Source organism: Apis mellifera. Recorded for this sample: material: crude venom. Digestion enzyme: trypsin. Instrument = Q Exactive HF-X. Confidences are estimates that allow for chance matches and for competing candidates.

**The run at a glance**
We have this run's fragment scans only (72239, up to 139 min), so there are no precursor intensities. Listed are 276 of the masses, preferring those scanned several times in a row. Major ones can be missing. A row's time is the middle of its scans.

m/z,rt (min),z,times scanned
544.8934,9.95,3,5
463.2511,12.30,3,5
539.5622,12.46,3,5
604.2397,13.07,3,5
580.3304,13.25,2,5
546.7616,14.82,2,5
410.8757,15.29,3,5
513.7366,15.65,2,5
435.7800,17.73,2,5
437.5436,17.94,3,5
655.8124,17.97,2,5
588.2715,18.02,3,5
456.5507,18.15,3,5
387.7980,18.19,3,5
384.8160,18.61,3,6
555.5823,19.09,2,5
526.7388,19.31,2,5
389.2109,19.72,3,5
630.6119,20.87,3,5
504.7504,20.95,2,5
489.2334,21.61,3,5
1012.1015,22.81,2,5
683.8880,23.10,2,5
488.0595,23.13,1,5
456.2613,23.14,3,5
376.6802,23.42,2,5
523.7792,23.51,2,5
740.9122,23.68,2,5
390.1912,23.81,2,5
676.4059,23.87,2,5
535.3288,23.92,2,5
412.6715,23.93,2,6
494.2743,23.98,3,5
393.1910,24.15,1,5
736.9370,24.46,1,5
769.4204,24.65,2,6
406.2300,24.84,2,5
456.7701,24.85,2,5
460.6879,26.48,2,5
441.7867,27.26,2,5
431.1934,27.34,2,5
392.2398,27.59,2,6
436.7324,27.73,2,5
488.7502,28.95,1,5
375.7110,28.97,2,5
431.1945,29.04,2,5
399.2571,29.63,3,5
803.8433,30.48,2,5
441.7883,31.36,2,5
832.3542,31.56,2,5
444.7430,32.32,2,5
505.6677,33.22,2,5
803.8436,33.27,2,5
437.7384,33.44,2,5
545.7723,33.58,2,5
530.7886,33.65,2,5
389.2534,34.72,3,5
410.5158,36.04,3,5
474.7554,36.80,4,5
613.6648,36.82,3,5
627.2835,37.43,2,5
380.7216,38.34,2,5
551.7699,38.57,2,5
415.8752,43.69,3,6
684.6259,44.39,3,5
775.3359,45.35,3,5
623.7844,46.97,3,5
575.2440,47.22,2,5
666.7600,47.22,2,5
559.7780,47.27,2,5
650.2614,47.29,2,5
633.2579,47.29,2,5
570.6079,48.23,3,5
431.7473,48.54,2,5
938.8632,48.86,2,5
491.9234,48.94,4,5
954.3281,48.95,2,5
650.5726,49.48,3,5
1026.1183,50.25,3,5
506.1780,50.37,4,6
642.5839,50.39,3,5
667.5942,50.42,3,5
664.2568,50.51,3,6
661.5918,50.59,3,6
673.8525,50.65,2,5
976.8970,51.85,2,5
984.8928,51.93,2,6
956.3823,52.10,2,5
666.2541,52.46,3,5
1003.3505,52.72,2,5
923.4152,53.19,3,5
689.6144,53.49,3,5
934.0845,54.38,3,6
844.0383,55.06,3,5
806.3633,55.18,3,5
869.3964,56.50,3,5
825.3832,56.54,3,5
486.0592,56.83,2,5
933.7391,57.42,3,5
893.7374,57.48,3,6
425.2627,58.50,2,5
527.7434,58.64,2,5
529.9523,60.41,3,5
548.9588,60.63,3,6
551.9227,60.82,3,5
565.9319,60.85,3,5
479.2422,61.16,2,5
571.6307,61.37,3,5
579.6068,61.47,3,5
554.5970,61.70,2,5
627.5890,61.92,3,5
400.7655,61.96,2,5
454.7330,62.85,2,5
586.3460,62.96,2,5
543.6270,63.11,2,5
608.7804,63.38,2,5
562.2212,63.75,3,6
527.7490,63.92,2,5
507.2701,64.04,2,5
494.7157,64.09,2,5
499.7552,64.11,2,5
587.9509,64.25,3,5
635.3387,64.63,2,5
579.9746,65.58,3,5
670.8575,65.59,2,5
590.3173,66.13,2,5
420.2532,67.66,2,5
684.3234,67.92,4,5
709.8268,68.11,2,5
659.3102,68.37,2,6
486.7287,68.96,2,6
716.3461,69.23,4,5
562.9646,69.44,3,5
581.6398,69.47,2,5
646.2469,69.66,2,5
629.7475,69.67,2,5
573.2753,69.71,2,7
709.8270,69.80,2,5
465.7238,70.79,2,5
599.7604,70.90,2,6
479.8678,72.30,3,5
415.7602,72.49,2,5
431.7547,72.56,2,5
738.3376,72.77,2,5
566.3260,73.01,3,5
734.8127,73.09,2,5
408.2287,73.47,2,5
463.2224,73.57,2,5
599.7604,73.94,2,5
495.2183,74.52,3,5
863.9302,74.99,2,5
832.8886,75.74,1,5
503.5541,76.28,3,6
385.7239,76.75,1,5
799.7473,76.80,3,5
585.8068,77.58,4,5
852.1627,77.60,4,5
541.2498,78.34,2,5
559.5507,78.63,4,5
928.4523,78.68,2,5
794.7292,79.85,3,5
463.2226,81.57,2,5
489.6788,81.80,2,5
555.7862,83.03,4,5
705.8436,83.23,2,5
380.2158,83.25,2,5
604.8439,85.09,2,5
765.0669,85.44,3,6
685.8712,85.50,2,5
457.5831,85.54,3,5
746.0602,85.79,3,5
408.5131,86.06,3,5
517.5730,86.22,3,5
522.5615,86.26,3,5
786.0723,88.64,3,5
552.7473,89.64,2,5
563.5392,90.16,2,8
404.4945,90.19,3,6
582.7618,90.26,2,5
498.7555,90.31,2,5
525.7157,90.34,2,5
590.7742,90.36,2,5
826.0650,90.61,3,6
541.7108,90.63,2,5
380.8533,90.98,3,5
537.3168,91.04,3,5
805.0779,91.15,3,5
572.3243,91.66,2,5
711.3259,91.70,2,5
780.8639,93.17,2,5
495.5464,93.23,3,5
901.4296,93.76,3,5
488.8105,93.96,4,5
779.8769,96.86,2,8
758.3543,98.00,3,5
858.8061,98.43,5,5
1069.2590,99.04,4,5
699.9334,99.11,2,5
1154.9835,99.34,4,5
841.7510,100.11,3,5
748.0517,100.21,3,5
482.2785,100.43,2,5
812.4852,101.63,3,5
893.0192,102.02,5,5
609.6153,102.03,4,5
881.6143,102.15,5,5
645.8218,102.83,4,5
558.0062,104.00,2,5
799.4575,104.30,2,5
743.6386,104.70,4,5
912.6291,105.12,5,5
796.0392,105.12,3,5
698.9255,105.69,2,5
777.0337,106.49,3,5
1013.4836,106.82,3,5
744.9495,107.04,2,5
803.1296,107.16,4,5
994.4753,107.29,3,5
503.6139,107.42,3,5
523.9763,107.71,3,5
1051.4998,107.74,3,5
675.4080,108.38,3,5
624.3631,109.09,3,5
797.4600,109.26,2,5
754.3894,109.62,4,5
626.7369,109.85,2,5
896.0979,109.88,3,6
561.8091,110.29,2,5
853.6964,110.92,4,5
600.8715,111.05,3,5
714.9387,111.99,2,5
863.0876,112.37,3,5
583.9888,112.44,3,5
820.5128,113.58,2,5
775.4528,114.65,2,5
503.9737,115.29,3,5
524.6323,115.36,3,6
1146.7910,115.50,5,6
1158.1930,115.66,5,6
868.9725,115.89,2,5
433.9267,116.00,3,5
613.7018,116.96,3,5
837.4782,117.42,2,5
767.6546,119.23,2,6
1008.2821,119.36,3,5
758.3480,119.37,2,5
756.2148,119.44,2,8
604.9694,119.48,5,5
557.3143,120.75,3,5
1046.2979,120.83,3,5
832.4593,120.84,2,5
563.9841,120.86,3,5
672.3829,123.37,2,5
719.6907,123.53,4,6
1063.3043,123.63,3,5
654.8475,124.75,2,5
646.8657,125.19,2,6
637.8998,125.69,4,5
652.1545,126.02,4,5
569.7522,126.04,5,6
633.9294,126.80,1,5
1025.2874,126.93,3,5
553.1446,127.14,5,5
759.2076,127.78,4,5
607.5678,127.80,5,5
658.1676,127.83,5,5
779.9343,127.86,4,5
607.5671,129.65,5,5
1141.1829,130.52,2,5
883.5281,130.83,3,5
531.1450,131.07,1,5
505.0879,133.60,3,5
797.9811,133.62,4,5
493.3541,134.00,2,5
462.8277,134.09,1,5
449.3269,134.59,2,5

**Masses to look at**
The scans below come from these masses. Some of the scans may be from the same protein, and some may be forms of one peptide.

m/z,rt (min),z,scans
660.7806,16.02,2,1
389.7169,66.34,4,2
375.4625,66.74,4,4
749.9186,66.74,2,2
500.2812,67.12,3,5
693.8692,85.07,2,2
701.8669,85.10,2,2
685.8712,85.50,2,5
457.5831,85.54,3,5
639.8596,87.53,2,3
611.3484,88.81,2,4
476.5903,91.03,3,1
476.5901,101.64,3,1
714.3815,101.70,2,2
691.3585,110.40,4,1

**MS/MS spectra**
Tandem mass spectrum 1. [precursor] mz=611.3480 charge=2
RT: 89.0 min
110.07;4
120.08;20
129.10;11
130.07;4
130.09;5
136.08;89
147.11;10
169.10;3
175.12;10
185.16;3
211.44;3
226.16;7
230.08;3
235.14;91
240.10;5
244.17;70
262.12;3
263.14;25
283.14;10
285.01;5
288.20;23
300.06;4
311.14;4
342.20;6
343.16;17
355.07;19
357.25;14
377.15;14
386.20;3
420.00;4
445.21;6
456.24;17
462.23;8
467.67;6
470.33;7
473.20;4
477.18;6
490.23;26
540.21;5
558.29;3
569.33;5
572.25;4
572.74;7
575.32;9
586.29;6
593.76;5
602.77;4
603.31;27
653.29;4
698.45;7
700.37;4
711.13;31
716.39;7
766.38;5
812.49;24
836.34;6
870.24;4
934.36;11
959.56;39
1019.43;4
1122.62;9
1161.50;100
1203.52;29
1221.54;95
Likeliest peptide: VYFNDIIIPK (confidence 0.99)
Source protein: Phospholipase A2 (LOC724436, A0A7M7LKE8)
Fragment matches:
| m/z | ion |
|---|---|
| 147.11 | y1 |
| 244.17 | y2 |
| 357.25 | y3 |
| 470.33 | y4 |
| 698.45 | y6 |
| 812.49 | y7 |
| 959.56 | y8 |
| 1122.62 | y9 |
| 263.14 | b2 |
| 129.10 | y1-H2O |
| 130.09 | y1-NH3 |
| 226.16 | y2-H2O |
| 235.14 | a2 |
| 230.08 | internal ND |
| 262.12 | internal FN |
| 283.14 | internal YF-CO |
| 311.14 | internal YF |
| 342.20 | internal DII |
| 343.16 | internal NDI |
| 377.15 | internal FND |
| 456.24 | internal NDII |
| 490.23 | internal FNDI |
| 540.21 | internal YFND |
| 120.08 | immonium F |
| 136.08 | immonium Y |

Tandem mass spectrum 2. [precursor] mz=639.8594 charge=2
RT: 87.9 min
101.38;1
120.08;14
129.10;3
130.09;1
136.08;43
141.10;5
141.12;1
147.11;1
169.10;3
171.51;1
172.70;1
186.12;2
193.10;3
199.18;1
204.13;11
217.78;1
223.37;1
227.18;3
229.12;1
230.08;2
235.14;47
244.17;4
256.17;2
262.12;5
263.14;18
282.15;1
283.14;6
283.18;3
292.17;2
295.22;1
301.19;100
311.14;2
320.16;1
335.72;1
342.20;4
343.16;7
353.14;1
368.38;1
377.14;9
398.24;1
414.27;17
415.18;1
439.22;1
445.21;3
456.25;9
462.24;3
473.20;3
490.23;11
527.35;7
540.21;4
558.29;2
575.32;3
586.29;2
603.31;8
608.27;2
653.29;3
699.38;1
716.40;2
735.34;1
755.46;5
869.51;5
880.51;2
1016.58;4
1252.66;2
Likeliest peptide: no peptide assigned

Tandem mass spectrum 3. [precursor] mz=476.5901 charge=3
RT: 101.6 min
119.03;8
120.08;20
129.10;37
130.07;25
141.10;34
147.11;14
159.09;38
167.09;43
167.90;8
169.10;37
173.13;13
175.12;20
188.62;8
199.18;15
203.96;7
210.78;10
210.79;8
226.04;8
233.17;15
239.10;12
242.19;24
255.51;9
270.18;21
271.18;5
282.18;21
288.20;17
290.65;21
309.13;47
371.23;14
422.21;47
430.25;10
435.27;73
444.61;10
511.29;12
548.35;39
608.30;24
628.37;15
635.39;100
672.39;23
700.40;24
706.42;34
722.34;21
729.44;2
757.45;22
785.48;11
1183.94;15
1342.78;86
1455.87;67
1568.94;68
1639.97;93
Likeliest peptide: H(+57.02)NLWNASLFLR (confidence 0.45); or (+57.02)-HNLWNASLFLR (confidence 0.30)
The doubt is over which residue is modified.
Source protein: Phospholipase A2 (LOC724436, A0A7M7LKE8), if the peptide is right
Fragment matches, taking the likeliest candidate:
| m/z | ion |
|---|---|
| 175.12 | y1 |
| 288.20 | y2 |
| 435.27 | y3 |
| 548.35 | y4 |
| 635.39 | y5 |
| 706.42 | y6 |
| 309.13 | b2 |
| 422.21 | b3 |
| 608.30 | b4 |
| 722.34 | b5 |
| 271.18 | y2-NH3 |
| 167.09 | a1 |
| 120.08 | immonium F |
| 159.09 | immonium W |

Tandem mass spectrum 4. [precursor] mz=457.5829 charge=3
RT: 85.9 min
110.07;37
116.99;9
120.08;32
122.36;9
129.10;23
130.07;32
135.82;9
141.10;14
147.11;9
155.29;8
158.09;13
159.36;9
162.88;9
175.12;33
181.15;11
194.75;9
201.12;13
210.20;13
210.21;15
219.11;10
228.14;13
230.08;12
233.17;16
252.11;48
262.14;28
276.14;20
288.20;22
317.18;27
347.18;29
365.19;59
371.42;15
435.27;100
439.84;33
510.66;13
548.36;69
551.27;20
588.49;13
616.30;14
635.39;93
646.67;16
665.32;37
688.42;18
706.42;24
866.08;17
Likeliest peptide: HNLWNASLFLR (confidence 0.99)
Source protein: Phospholipase A2 (LOC724436, A0A7M7LKE8)
Fragment matches:
| m/z | ion |
|---|---|
| 175.12 | y1 |
| 288.20 | y2 |
| 435.27 | y3 |
| 548.36 | y4 |
| 635.39 | y5 |
| 706.42 | y6 |
| 252.11 | b2 |
| 365.19 | b3 |
| 551.27 | b4 |
| 276.14 | b4(2+) |
| 665.32 | b5 |
| 158.09 | y1-NH3 |
| 688.42 | y6-H2O |
| 347.18 | b3-H2O |
| 201.12 | internal SL |
| 228.14 | internal NL |
| 110.07 | immonium H |
| 120.08 | immonium F |

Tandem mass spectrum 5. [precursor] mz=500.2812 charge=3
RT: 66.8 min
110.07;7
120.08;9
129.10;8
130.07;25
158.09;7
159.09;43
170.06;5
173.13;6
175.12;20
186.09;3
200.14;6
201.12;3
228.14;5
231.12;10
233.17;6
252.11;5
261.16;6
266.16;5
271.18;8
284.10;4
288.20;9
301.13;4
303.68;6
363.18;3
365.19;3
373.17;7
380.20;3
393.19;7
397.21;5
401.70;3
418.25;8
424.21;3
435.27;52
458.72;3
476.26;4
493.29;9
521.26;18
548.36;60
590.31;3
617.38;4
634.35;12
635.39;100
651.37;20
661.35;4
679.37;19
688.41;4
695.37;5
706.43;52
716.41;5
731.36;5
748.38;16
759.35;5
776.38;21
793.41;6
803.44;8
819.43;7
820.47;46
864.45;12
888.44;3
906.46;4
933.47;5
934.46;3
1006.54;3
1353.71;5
Compared with scan 4, this peptide measures about 128.09 Da heavier. The peaks in common include that scan's y1, y2, y3, y4, y5 and y6. Shifted by that mass: that scan's b2 to 380.20 (b3 here), b3 to 493.29 (b4 here), b4 to 679.37 (b5 here), b5 to 793.41 (b6 here).
Likeliest peptide: KHNLWNASLFLR (confidence 0.99)
Source protein: Phospholipase A2 (LOC724436, A0A7M7LKE8)
Fragment matches:
| m/z | ion |
|---|---|
| 175.12 | y1 |
| 288.20 | y2 |
| 435.27 | y3 |
| 548.36 | y4 |
| 635.39 | y5 |
| 706.43 | y6 |
| 820.47 | y7 |
| 1006.54 | y8 |
| 266.16 | b2 |
| 380.20 | b3 |
| 493.29 | b4 |
| 679.37 | b5 |
| 793.41 | b6 |
| 397.21 | b6(2+) |
| 864.45 | b7 |
| 158.09 | y1-NH3 |
| 271.18 | y2-NH3 |
| 418.25 | y3-NH3 |
| 617.38 | y5-H2O |
| 688.41 | y6-H2O |
| 803.44 | y7-NH3 |
| 1353.71 | y11-NH3 |
| 363.18 | b3-NH3 |
| 476.26 | b4-NH3 |
| 776.38 | b6-NH3 |
| 424.21 | b7-NH3(2+) |
| 933.47 | b8-H2O |
| 934.46 | b8-NH3 |
| 651.37 | a5 |
| 173.13 | internal SL-CO |
| 186.09 | internal NA |
| 200.14 | internal NL-CO |
| 201.12 | internal SL |
| 228.14 | internal NL |
| 233.17 | internal LF-CO |
| 252.11 | internal HN |
| 261.16 | internal LF |
| 301.13 | internal WN |
| 365.19 | internal HNL |
| 110.07 | immonium H |
| 120.08 | immonium F |
| 159.09 | immonium W |

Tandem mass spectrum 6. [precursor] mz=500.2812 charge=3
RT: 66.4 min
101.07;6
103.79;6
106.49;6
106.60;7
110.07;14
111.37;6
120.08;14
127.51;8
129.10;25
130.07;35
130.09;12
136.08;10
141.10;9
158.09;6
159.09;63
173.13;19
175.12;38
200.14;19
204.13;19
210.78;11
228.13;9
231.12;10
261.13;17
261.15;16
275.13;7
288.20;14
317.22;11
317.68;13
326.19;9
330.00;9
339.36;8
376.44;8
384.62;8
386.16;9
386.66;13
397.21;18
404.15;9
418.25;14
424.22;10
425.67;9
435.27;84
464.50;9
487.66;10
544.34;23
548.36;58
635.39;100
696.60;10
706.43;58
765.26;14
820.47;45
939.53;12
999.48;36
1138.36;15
The same precursor as scan 5 and at about the same time. The peaks in common include scan 5's b6(2+), y1, y2, y3, y4, y5, y6 and y7.
Likeliest peptide: KHNLWNASLFLR (confidence 0.99)
Source protein: Phospholipase A2 (LOC724436, A0A7M7LKE8)
Fragment matches:
| m/z | ion |
|---|---|
| 175.12 | y1 |
| 288.20 | y2 |
| 435.27 | y3 |
| 548.36 | y4 |
| 635.39 | y5 |
| 706.43 | y6 |
| 820.47 | y7 |
| 397.21 | b6(2+) |
| 158.09 | y1-NH3 |
| 418.25 | y3-NH3 |
| 424.22 | b7-NH3(2+) |
| 200.14 | internal NL-CO |
| 228.13 | internal NL |
| 110.07 | immonium H |
| 120.08 | immonium F |
| 159.09 | immonium W |

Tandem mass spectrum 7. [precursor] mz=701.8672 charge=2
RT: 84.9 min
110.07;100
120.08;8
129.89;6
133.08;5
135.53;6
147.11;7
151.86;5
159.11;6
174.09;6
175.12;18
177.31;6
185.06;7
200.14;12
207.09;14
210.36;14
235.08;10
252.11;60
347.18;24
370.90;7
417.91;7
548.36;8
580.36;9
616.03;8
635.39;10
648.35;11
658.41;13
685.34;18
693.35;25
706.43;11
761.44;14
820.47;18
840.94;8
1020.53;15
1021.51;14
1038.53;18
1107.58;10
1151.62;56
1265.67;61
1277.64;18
Relative to scan 4, this peptide measures about 31.99 Da heavier. Shared peaks include that scan's b2, y1, y4, y5 and y6.
Likeliest peptide: HNLW(+31.99)NASLFLR (confidence 0.90)
Source protein: Phospholipase A2 (LOC724436, A0A7M7LKE8)
Fragment matches:
| m/z | ion |
|---|---|
| 175.12 | y1 |
| 548.36 | y4 |
| 635.39 | y5 |
| 706.43 | y6 |
| 820.47 | y7 |
| 1038.53 | y8 |
| 1151.62 | y9 |
| 1265.67 | y10 |
| 252.11 | b2 |
| 1020.53 | y8-H2O |
| 1021.51 | y8-NH3 |
| 235.08 | b2-NH3 |
| 347.18 | b3-H2O |
| 693.35 | parent-NH3(2+) |
| 110.07 | immonium H |
| 120.08 | immonium F |

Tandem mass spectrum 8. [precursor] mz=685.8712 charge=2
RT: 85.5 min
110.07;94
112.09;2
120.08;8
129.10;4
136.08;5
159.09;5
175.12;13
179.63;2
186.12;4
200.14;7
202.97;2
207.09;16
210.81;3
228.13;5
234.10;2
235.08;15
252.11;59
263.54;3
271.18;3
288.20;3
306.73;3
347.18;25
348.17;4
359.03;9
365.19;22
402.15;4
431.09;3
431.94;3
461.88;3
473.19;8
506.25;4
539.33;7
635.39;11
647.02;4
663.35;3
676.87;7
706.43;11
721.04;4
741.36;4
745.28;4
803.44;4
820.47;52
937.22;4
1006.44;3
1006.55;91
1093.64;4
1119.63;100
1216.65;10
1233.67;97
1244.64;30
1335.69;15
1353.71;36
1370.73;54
The same neutral mass as scan 4, in a different charge state and at about the same time. Recurring here: scan 4's b2, b3, y1, y2, y5 and y6.
Likeliest peptide: HNLWNASLFLR (confidence 0.99)
Source protein: Phospholipase A2 (LOC724436, A0A7M7LKE8)
Fragment matches:
| m/z | ion |
|---|---|
| 175.12 | y1 |
| 288.20 | y2 |
| 635.39 | y5 |
| 706.43 | y6 |
| 820.47 | y7 |
| 1006.55 | y8 |
| 1119.63 | y9 |
| 1233.67 | y10 |
| 252.11 | b2 |
| 365.19 | b3 |
| 271.18 | y2-NH3 |
| 803.44 | y7-NH3 |
| 1216.65 | y10-NH3 |
| 234.10 | b2-H2O |
| 235.08 | b2-NH3 |
| 347.18 | b3-H2O |
| 348.17 | b3-NH3 |
| 676.87 | parent-H2O(2+) |
| 1370.73 | parent |
| 200.14 | internal NL-CO |
| 228.13 | internal NL |
| 110.07 | immonium H |
| 112.09 | immonium R-NH3 |
| 120.08 | immonium F |
| 159.09 | immonium W |

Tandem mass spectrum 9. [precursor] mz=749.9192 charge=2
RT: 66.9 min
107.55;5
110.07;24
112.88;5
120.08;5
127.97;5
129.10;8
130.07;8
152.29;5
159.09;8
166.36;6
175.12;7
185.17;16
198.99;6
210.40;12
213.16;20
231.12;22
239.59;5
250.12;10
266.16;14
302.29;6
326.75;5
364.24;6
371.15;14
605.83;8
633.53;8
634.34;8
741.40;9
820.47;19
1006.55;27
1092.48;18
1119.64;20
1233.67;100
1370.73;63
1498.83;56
The same neutral mass as scan 5, in a different charge state and at about the same time. Shared peaks include scan 5's b2, y1, y7 and y8.
Likeliest peptide: KHNLWNASLFLR (confidence 0.99)
Source protein: Phospholipase A2 (LOC724436, A0A7M7LKE8)
Fragment matches:
| m/z | ion |
|---|---|
| 175.12 | y1 |
| 820.47 | y7 |
| 1006.55 | y8 |
| 1119.64 | y9 |
| 1233.67 | y10 |
| 1370.73 | y11 |
| 266.16 | b2 |
| 741.40 | parent-NH3(2+) |
| 1498.83 | parent |
| 110.07 | immonium H |
| 120.08 | immonium F |
| 159.09 | immonium W |

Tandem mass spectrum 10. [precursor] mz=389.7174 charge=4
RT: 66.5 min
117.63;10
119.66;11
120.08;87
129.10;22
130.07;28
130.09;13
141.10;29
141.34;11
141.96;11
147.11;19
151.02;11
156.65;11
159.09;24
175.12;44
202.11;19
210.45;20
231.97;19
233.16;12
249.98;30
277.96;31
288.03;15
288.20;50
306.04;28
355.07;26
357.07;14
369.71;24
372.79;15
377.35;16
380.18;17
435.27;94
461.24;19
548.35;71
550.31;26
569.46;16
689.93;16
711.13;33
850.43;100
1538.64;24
Against scan 5, this peptide measures about 57.02 Da heavier. The peaks in common include scan 5's y1, y2, y3 and y4. Shifted by that mass: scan 5's b4 to 550.31, b6 to 850.43.
Likeliest peptide: KH(+57.02)NLWNASLFLR (confidence 0.55); or (+57.02)-KHNLWNASLFLR (confidence 0.10); or K(+57.02)HNLWNASLFLR (confidence 0.05)
The doubt is over which residue is modified.
Source protein: Phospholipase A2 (LOC724436, A0A7M7LKE8), if the peptide is right
Fragment matches, taking the likeliest candidate:
| m/z | ion |
|---|---|
| 175.12 | y1 |
| 288.20 | y2 |
| 435.27 | y3 |
| 548.35 | y4 |
| 550.31 | b4 |
| 850.43 | b6 |
| 461.24 | b7(2+) |
| 120.08 | immonium F |
| 159.09 | immonium W |

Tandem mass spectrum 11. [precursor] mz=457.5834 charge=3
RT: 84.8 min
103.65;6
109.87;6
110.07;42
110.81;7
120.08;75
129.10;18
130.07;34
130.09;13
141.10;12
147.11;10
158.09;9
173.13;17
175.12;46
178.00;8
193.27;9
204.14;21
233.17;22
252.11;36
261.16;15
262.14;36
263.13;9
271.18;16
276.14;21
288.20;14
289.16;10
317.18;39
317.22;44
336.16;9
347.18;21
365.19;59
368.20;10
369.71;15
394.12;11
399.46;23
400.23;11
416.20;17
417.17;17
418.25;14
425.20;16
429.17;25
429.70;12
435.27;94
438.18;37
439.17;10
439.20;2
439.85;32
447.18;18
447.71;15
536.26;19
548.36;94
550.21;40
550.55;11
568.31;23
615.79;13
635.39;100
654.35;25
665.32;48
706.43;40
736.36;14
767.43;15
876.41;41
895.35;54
The same neutral mass as scan 8, at another charge. The peaks in common include scan 8's b2, b3, y1, y2, y5 and y6.
Likeliest peptide: HNLWNASLFLR (confidence 0.99)
Source protein: Phospholipase A2 (LOC724436, A0A7M7LKE8)
Fragment matches:
| m/z | ion |
|---|---|
| 175.12 | y1 |
| 288.20 | y2 |
| 435.27 | y3 |
| 548.36 | y4 |
| 635.39 | y5 |
| 706.43 | y6 |
| 252.11 | b2 |
| 365.19 | b3 |
| 276.14 | b4(2+) |
| 665.32 | b5 |
| 736.36 | b6 |
| 158.09 | y1-NH3 |
| 271.18 | y2-NH3 |
| 418.25 | y3-NH3 |
| 347.18 | b3-H2O |
| 233.17 | internal LF-CO |
| 261.16 | internal LF |
| 110.07 | immonium H |
| 120.08 | immonium F |

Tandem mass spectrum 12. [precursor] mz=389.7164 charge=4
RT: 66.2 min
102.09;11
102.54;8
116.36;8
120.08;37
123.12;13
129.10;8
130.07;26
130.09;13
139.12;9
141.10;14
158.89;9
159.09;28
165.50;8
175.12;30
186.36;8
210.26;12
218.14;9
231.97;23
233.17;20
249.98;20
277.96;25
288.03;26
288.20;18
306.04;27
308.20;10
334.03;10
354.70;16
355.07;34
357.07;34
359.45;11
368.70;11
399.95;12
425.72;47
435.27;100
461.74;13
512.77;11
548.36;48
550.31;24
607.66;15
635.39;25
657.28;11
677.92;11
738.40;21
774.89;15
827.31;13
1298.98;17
Likeliest peptide: KH(+57.02)NLWNASLFLR (confidence 0.30)
Source protein: Phospholipase A2 (LOC724436, A0A7M7LKE8), if the peptide is right
Fragment matches:
| m/z | ion |
|---|---|
| 175.12 | y1 |
| 288.20 | y2 |
| 435.27 | y3 |
| 218.14 | y3(2+) |
| 548.36 | y4 |
| 635.39 | y5 |
| 550.31 | b4 |
| 368.70 | b5(2+) |
| 425.72 | b6(2+) |
| 120.08 | immonium F |
| 159.09 | immonium W |

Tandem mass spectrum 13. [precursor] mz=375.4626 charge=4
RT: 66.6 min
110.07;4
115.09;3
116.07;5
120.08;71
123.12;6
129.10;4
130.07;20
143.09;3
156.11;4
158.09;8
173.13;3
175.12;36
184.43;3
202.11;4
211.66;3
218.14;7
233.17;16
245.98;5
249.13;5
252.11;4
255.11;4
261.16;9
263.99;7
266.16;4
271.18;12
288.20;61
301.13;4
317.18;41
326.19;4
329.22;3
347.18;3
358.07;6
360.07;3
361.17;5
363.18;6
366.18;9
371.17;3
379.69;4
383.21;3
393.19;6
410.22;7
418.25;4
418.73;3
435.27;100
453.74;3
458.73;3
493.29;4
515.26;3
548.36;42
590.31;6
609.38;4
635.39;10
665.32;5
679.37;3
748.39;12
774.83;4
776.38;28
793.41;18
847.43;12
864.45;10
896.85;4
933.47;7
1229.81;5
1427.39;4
The same neutral mass as scan 5, in a different charge state and at about the same time. The peaks in common include scan 5's b5, b6, b7, y1, y2, y3, y4 and y5.
Likeliest peptide: KHNLWNASLFLR (confidence 0.99)
Source protein: Phospholipase A2 (LOC724436, A0A7M7LKE8)
Fragment matches:
| m/z | ion |
|---|---|
| 175.12 | y1 |
| 288.20 | y2 |
| 435.27 | y3 |
| 218.14 | y3(2+) |
| 548.36 | y4 |
| 635.39 | y5 |
| 266.16 | b2 |
| 493.29 | b4 |
| 679.37 | b5 |
| 793.41 | b6 |
| 864.45 | b7 |
| 158.09 | y1-NH3 |
| 271.18 | y2-NH3 |
| 418.25 | y3-NH3 |
| 249.13 | b2-NH3 |
| 363.18 | b3-NH3 |
| 776.38 | b6-NH3 |
| 847.43 | b7-NH3 |
| 933.47 | b8-H2O |
| 233.17 | internal LF-CO |
| 252.11 | internal HN |
| 261.16 | internal LF |
| 301.13 | internal WN |
| 110.07 | immonium H |
| 120.08 | immonium F |

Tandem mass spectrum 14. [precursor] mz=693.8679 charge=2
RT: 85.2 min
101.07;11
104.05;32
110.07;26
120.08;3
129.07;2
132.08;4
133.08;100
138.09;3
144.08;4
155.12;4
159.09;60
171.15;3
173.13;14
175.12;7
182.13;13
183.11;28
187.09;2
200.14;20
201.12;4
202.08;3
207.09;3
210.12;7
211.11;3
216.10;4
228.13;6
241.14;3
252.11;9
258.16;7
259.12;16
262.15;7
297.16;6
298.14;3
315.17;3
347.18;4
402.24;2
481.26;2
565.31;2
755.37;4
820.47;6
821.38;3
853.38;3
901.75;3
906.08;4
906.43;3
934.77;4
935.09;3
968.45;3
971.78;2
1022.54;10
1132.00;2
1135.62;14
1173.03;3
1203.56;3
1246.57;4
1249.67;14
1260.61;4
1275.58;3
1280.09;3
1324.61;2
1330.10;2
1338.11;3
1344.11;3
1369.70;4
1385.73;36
Relative to scan 8, this peptide measures about 15.99 Da heavier. The peaks in common include scan 8's b2, y1 and y7. Moved by the same mass: that scan's y8 to 1022.54, y9 to 1135.62, y10 to 1249.67.
Likeliest peptide: HNLW(+15.99)NASLFLR (confidence 0.65)
Source protein: Phospholipase A2 (LOC724436, A0A7M7LKE8), if the peptide is right
Fragment matches:
| m/z | ion |
|---|---|
| 175.12 | y1 |
| 820.47 | y7 |
| 1022.54 | y8 |
| 1135.62 | y9 |
| 1249.67 | y10 |
| 252.11 | b2 |
| 347.18 | b3-H2O |
| 110.07 | immonium H |
| 120.08 | immonium F |
| 159.09 | immonium W |

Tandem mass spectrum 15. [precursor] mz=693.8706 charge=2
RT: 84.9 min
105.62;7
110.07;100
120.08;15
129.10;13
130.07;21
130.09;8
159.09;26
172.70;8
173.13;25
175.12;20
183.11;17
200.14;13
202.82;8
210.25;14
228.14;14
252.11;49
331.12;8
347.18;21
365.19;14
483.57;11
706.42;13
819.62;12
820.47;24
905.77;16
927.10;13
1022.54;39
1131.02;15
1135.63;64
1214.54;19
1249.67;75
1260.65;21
Compared with scan 11, this peptide measures about 16.00 Da heavier. Recurring here: that scan's b2, b3, y1 and y6.
Likeliest peptide: HNLW(+15.99)NASLFLR (confidence 0.90)
Source protein: Phospholipase A2 (LOC724436, A0A7M7LKE8)
Fragment matches:
| m/z | ion |
|---|---|
| 175.12 | y1 |
| 706.42 | y6 |
| 820.47 | y7 |
| 1022.54 | y8 |
| 1135.63 | y9 |
| 1249.67 | y10 |
| 252.11 | b2 |
| 365.19 | b3 |
| 347.18 | b3-H2O |
| 200.14 | internal NL-CO |
| 228.14 | internal NL |
| 110.07 | immonium H |
| 120.08 | immonium F |
| 159.09 | immonium W |

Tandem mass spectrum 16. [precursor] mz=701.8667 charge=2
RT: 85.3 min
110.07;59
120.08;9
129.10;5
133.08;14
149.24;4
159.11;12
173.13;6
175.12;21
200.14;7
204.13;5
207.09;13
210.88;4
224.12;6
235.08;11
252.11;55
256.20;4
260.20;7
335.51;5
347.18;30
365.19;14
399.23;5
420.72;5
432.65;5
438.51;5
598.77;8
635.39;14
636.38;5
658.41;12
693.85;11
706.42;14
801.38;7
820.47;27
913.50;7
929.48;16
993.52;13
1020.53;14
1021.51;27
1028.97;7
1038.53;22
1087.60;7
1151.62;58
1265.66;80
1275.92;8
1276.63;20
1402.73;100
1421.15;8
Same precursor as scan 7 and at about the same time. Recurring here: scan 7's b2, y1, y5, y6, y7, y8, y9 and y10.
Likeliest peptide: HNLW(+31.99)NASLFLR (confidence 0.90)
Source protein: Phospholipase A2 (LOC724436, A0A7M7LKE8)
Fragment matches:
| m/z | ion |
|---|---|
| 175.12 | y1 |
| 635.39 | y5 |
| 706.42 | y6 |
| 820.47 | y7 |
| 1038.53 | y8 |
| 1151.62 | y9 |
| 1265.66 | y10 |
| 252.11 | b2 |
| 365.19 | b3 |
| 1020.53 | y8-H2O |
| 1021.51 | y8-NH3 |
| 235.08 | b2-NH3 |
| 347.18 | b3-H2O |
| 224.12 | a2 |
| 1402.73 | parent |
| 110.07 | immonium H |
| 120.08 | immonium F |

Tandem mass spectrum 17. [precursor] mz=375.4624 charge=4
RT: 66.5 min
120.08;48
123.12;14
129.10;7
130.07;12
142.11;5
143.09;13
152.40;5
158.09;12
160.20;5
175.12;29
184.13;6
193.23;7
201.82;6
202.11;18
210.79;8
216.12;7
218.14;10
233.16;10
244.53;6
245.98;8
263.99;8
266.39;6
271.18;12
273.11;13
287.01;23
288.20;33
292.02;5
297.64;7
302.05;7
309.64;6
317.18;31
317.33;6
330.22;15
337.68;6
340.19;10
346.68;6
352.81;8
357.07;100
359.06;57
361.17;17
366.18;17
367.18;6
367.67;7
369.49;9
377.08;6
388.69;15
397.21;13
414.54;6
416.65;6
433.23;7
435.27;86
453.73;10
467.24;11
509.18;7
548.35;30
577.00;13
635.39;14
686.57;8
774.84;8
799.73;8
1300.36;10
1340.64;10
Same precursor as scan 13 and at about the same time. Shared peaks include that scan's y1, y2, y3, y3(2+), y4 and y5.
Likeliest peptide: KHNLWNASLFLR (confidence 0.99)
Source protein: Phospholipase A2 (LOC724436, A0A7M7LKE8)
Fragment matches:
| m/z | ion |
|---|---|
| 175.12 | y1 |
| 288.20 | y2 |
| 435.27 | y3 |
| 218.14 | y3(2+) |
| 548.35 | y4 |
| 635.39 | y5 |
| 340.19 | b5(2+) |
| 397.21 | b6(2+) |
| 158.09 | y1-NH3 |
| 271.18 | y2-NH3 |
| 388.69 | b6-NH3(2+) |
| 467.24 | b8-H2O(2+) |
| 120.08 | immonium F |

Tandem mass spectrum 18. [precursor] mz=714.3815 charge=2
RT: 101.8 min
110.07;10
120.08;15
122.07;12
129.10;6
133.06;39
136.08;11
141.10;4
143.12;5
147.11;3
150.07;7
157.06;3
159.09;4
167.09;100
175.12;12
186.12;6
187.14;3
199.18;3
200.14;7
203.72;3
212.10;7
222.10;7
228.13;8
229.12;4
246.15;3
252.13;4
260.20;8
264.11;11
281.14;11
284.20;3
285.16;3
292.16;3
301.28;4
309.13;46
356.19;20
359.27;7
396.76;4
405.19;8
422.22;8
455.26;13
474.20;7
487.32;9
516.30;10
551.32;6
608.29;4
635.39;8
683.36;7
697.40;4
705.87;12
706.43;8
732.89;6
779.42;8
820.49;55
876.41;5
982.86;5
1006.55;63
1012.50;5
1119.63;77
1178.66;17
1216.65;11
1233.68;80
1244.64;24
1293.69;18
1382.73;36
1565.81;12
Relative to scan 11, this peptide measures about 57.02 Da heavier. Recurring here: that scan's y1, y5 and y6. Moved by the same mass: scan 11's b2 to 309.13, b3 to 422.22.
Likeliest peptide: H(+57.02)NLWNASLFLR (confidence 0.70); or (+57.02)-HNLWNASLFLR (confidence 0.15)
The doubt is over which residue is modified.
Source protein: Phospholipase A2 (LOC724436, A0A7M7LKE8)
Fragment matches, taking the likeliest candidate:
| m/z | ion |
|---|---|
| 175.12 | y1 |
| 635.39 | y5 |
| 706.43 | y6 |
| 1006.55 | y8 |
| 1119.63 | y9 |
| 1233.68 | y10 |
| 309.13 | b2 |
| 422.22 | b3 |
| 608.29 | b4 |
| 551.32 | y9-H2O(2+) |
| 1216.65 | y10-NH3 |
| 405.19 | b3-NH3 |
| 167.09 | a1 |
| 281.14 | a2 |
| 705.87 | parent-NH3(2+) |
| 200.14 | internal NL-CO |
| 228.13 | internal NL |
| 110.07 | immonium H |
| 120.08 | immonium F |
| 159.09 | immonium W |

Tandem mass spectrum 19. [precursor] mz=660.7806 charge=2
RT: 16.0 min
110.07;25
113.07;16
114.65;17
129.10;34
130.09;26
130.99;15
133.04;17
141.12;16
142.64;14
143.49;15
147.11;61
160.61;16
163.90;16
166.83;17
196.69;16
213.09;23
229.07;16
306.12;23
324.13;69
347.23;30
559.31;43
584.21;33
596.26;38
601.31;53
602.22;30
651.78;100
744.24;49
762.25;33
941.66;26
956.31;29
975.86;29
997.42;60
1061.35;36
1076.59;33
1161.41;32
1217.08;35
Likeliest peptide: EH(+57.02)DYC(+57.02)PDSIK (confidence 0.60); or (+57.02)-EHDYC(+57.02)PDSIK (confidence 0.10); or E(+57.02)HDYC(+57.02)PDSIK (confidence 0.05)
The doubt is over which residue is modified.
Source protein: Phospholipase A2 (LOC724436, A0A7M7LKE8), if the peptide is right
Fragment matches, taking the likeliest candidate:
| m/z | ion |
|---|---|
| 147.11 | y1 |
| 347.23 | y3 |
| 559.31 | y5 |
| 997.42 | y8 |
| 596.26 | y9(2+) |
| 324.13 | b2 |
| 602.22 | b4 |
| 762.25 | b5 |
| 1061.35 | b8 |
| 129.10 | y1-H2O |
| 130.09 | y1-NH3 |
| 306.12 | b2-H2O |
| 584.21 | b4-H2O |
| 744.24 | b5-H2O |
| 956.31 | b7-H2O |
| 651.78 | parent-H2O(2+) |
| 213.09 | internal PD |
| 110.07 | immonium H |
| 133.04 | immonium C(cam) |

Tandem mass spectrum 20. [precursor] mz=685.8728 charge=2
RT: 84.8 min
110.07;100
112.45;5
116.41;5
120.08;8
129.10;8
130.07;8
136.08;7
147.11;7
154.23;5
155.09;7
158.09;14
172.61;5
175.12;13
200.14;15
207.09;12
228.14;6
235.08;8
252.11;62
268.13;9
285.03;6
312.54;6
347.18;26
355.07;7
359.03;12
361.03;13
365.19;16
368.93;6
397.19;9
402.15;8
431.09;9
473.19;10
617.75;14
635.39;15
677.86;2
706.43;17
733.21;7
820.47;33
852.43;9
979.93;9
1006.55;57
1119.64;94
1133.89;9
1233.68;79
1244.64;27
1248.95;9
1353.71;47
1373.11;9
The same neutral mass as scan 11, in a different charge state and at about the same time. The peaks in common include scan 11's b2, b3, y1, y5 and y6.
Likeliest peptide: HNLWNASLFLR (confidence 0.99)
Source protein: Phospholipase A2 (LOC724436, A0A7M7LKE8)
Fragment matches:
| m/z | ion |
|---|---|
| 175.12 | y1 |
| 635.39 | y5 |
| 706.43 | y6 |
| 820.47 | y7 |
| 1006.55 | y8 |
| 1119.64 | y9 |
| 1233.68 | y10 |
| 252.11 | b2 |
| 365.19 | b3 |
| 158.09 | y1-NH3 |
| 235.08 | b2-NH3 |
| 347.18 | b3-H2O |
| 200.14 | internal NL-CO |
| 228.14 | internal NL |
| 110.07 | immonium H |
| 120.08 | immonium F |

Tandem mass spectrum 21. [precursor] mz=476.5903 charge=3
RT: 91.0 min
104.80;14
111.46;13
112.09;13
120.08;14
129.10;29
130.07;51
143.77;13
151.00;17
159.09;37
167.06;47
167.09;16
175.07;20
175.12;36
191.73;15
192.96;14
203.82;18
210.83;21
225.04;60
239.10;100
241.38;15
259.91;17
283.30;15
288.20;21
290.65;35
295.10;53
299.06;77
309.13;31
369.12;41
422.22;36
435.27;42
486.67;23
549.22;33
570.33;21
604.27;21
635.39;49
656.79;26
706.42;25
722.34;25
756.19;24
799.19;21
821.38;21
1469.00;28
Against scan 20, this peptide measures about 57.02 Da heavier. Recurring here: that scan's y1, y5 and y6. Shifted by that mass: scan 20's b2 to 309.13, b3 to 422.22.
Likeliest peptide: (+57.02)-HNLWNASLFLR (confidence 0.55); or H(+57.02)NLWNASLFLR (confidence 0.20)
The doubt is over which residue is modified.
Source protein: Phospholipase A2 (LOC724436, A0A7M7LKE8), if the peptide is right
Fragment matches, taking the likeliest candidate:
| m/z | ion |
|---|---|
| 175.12 | y1 |
| 288.20 | y2 |
| 435.27 | y3 |
| 635.39 | y5 |
| 706.42 | y6 |
| 309.13 | b2 |
| 422.22 | b3 |
| 722.34 | b5 |
| 167.09 | a1 |
| 112.09 | immonium R-NH3 |
| 120.08 | immonium F |
| 159.09 | immonium W |

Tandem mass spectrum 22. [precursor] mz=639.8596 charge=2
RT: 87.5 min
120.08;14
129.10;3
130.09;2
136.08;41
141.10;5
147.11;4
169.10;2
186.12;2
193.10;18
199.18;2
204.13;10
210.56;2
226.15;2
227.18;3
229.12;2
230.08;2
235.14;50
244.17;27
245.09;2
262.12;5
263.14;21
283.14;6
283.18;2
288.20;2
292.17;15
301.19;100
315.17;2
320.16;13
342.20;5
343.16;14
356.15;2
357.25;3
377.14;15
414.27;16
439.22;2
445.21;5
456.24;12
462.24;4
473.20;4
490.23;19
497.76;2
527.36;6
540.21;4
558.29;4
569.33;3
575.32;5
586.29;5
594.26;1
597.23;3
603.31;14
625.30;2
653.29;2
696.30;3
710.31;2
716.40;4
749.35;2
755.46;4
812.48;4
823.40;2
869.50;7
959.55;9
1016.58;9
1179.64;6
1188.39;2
Likeliest peptide: VYFNDIIIPK(+57.02) (confidence 0.45); or VYFND(+57.02)IIIPK (confidence 0.10)
The doubt is over which residue is modified.
Source protein: Phospholipase A2 (LOC724436, A0A7M7LKE8), if the peptide is right
Fragment matches, taking the likeliest candidate:
| m/z | ion |
|---|---|
| 204.13 | y1 |
| 301.19 | y2 |
| 414.27 | y3 |
| 527.36 | y4 |
| 755.46 | y6 |
| 869.50 | y7 |
| 1016.58 | y8 |
| 1179.64 | y9 |
| 263.14 | b2 |
| 186.12 | y1-H2O |
| 283.18 | y2-H2O |
| 235.14 | a2 |
| 199.18 | internal II-CO |
| 227.18 | internal II |
| 229.12 | internal DI |
| 230.08 | internal ND |
| 262.12 | internal FN |
| 342.20 | internal DII |
| 343.16 | internal NDI |
| 377.14 | internal FND |
| 456.24 | internal NDII |
| 490.23 | internal FNDI |
| 540.21 | internal YFND |
| 120.08 | immonium F |
| 136.08 | immonium Y |

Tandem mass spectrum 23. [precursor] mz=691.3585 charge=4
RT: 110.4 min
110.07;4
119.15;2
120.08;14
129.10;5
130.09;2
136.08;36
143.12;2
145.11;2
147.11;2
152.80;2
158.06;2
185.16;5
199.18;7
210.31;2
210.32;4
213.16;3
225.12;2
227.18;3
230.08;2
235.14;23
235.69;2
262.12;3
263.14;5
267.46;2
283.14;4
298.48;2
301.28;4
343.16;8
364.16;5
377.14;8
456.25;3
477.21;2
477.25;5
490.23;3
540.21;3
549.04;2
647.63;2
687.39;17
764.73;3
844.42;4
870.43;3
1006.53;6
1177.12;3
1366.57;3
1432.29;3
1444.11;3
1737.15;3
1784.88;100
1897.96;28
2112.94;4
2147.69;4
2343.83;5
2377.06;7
Likeliest peptide: VYFNDIIIPKC(+57.02)FELEH(+57.02)PIIGC(+57.02)K (confidence 0.15); or VYFNDIIIPK(+57.02)C(+57.02)FELEHPIIGC(+57.02)K (confidence 0.10); or VYFNDIIIPKC(+57.02)FELE(+57.02)HPIIGC(+57.02)K (confidence 0.10); or VYFNDIIIPKC(+57.02)FE(+57.02)LEHPIIGC(+57.02)K (confidence 0.05)
The doubt is over which residue is modified.
Source protein: Phospholipase A2 (LOC724436, A0A7M7LKE8), if the peptide is right
Fragment matches, taking the likeliest candidate:
| m/z | ion |
|---|---|
| 147.11 | y1 |
| 364.16 | y3 |
| 477.25 | y4 |
| 687.39 | y6 |
| 844.42 | y13(2+) |
| 1784.88 | y14 |
| 1897.96 | y15 |
| 263.14 | b2 |
| 129.10 | y1-H2O |
| 130.09 | y1-NH3 |
| 235.14 | a2 |
| 199.18 | internal II-CO |
| 227.18 | internal II |
| 230.08 | internal ND |
| 262.12 | internal FN |
| 343.16 | internal NDI |
| 377.14 | internal FND |
| 456.25 | internal NDII |
| 490.23 | internal FNDI |
| 540.21 | internal YFND |
| 110.07 | immonium H |
| 120.08 | immonium F |
| 136.08 | immonium Y |

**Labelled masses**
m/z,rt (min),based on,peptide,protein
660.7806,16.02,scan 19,EH(+57.02)DYC(+57.02)PDSIK (uncertain),"Phospholipase A2 (A0A7M7LKE8), if the peptide is right"
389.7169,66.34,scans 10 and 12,KH(+57.02)NLWNASLFLR (uncertain),"Phospholipase A2 (A0A7M7LKE8), if the peptide is right"
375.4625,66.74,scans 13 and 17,KHNLWNASLFLR,Phospholipase A2 (A0A7M7LKE8)
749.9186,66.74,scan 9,KHNLWNASLFLR,Phospholipase A2 (A0A7M7LKE8)
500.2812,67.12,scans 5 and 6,KHNLWNASLFLR,Phospholipase A2 (A0A7M7LKE8)
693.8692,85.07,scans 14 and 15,HNLW(+15.99)NASLFLR,Phospholipase A2 (A0A7M7LKE8)
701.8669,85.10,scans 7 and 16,HNLW(+31.99)NASLFLR,Phospholipase A2 (A0A7M7LKE8)
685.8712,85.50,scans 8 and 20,HNLWNASLFLR,Phospholipase A2 (A0A7M7LKE8)
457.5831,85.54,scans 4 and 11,HNLWNASLFLR,Phospholipase A2 (A0A7M7LKE8)
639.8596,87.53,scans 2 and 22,VYFNDIIIPK(+57.02) (only a guess),"Phospholipase A2 (A0A7M7LKE8), if the peptide is right"
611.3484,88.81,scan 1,VYFNDIIIPK,Phospholipase A2 (A0A7M7LKE8)
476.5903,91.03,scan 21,(+57.02)-HNLWNASLFLR (uncertain),"Phospholipase A2 (A0A7M7LKE8), if the peptide is right"
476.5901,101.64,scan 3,H(+57.02)NLWNASLFLR (only a guess),"Phospholipase A2 (A0A7M7LKE8), if the peptide is right"
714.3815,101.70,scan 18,H(+57.02)NLWNASLFLR (site uncertain),Phospholipase A2 (A0A7M7LKE8)
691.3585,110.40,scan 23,VYFNDIIIPKC(+57.02)FELEH(+57.02)PIIGC(+57.02)K (only a guess),"Phospholipase A2 (A0A7M7LKE8), if the peptide is right"

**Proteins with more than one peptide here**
- Scans 1, 4, 5, 6, 7, 8, 9, 11, 13, 15, 16, 17, 18 and 20: 3 peptides of Phospholipase A2 (LOC724436, A0A7M7LKE8). These scans cover residues 86-97 and 124-133 of its 173 residues. Scans 3, 10, 12, 14, 19, 21, 22 and 23 may belong here too.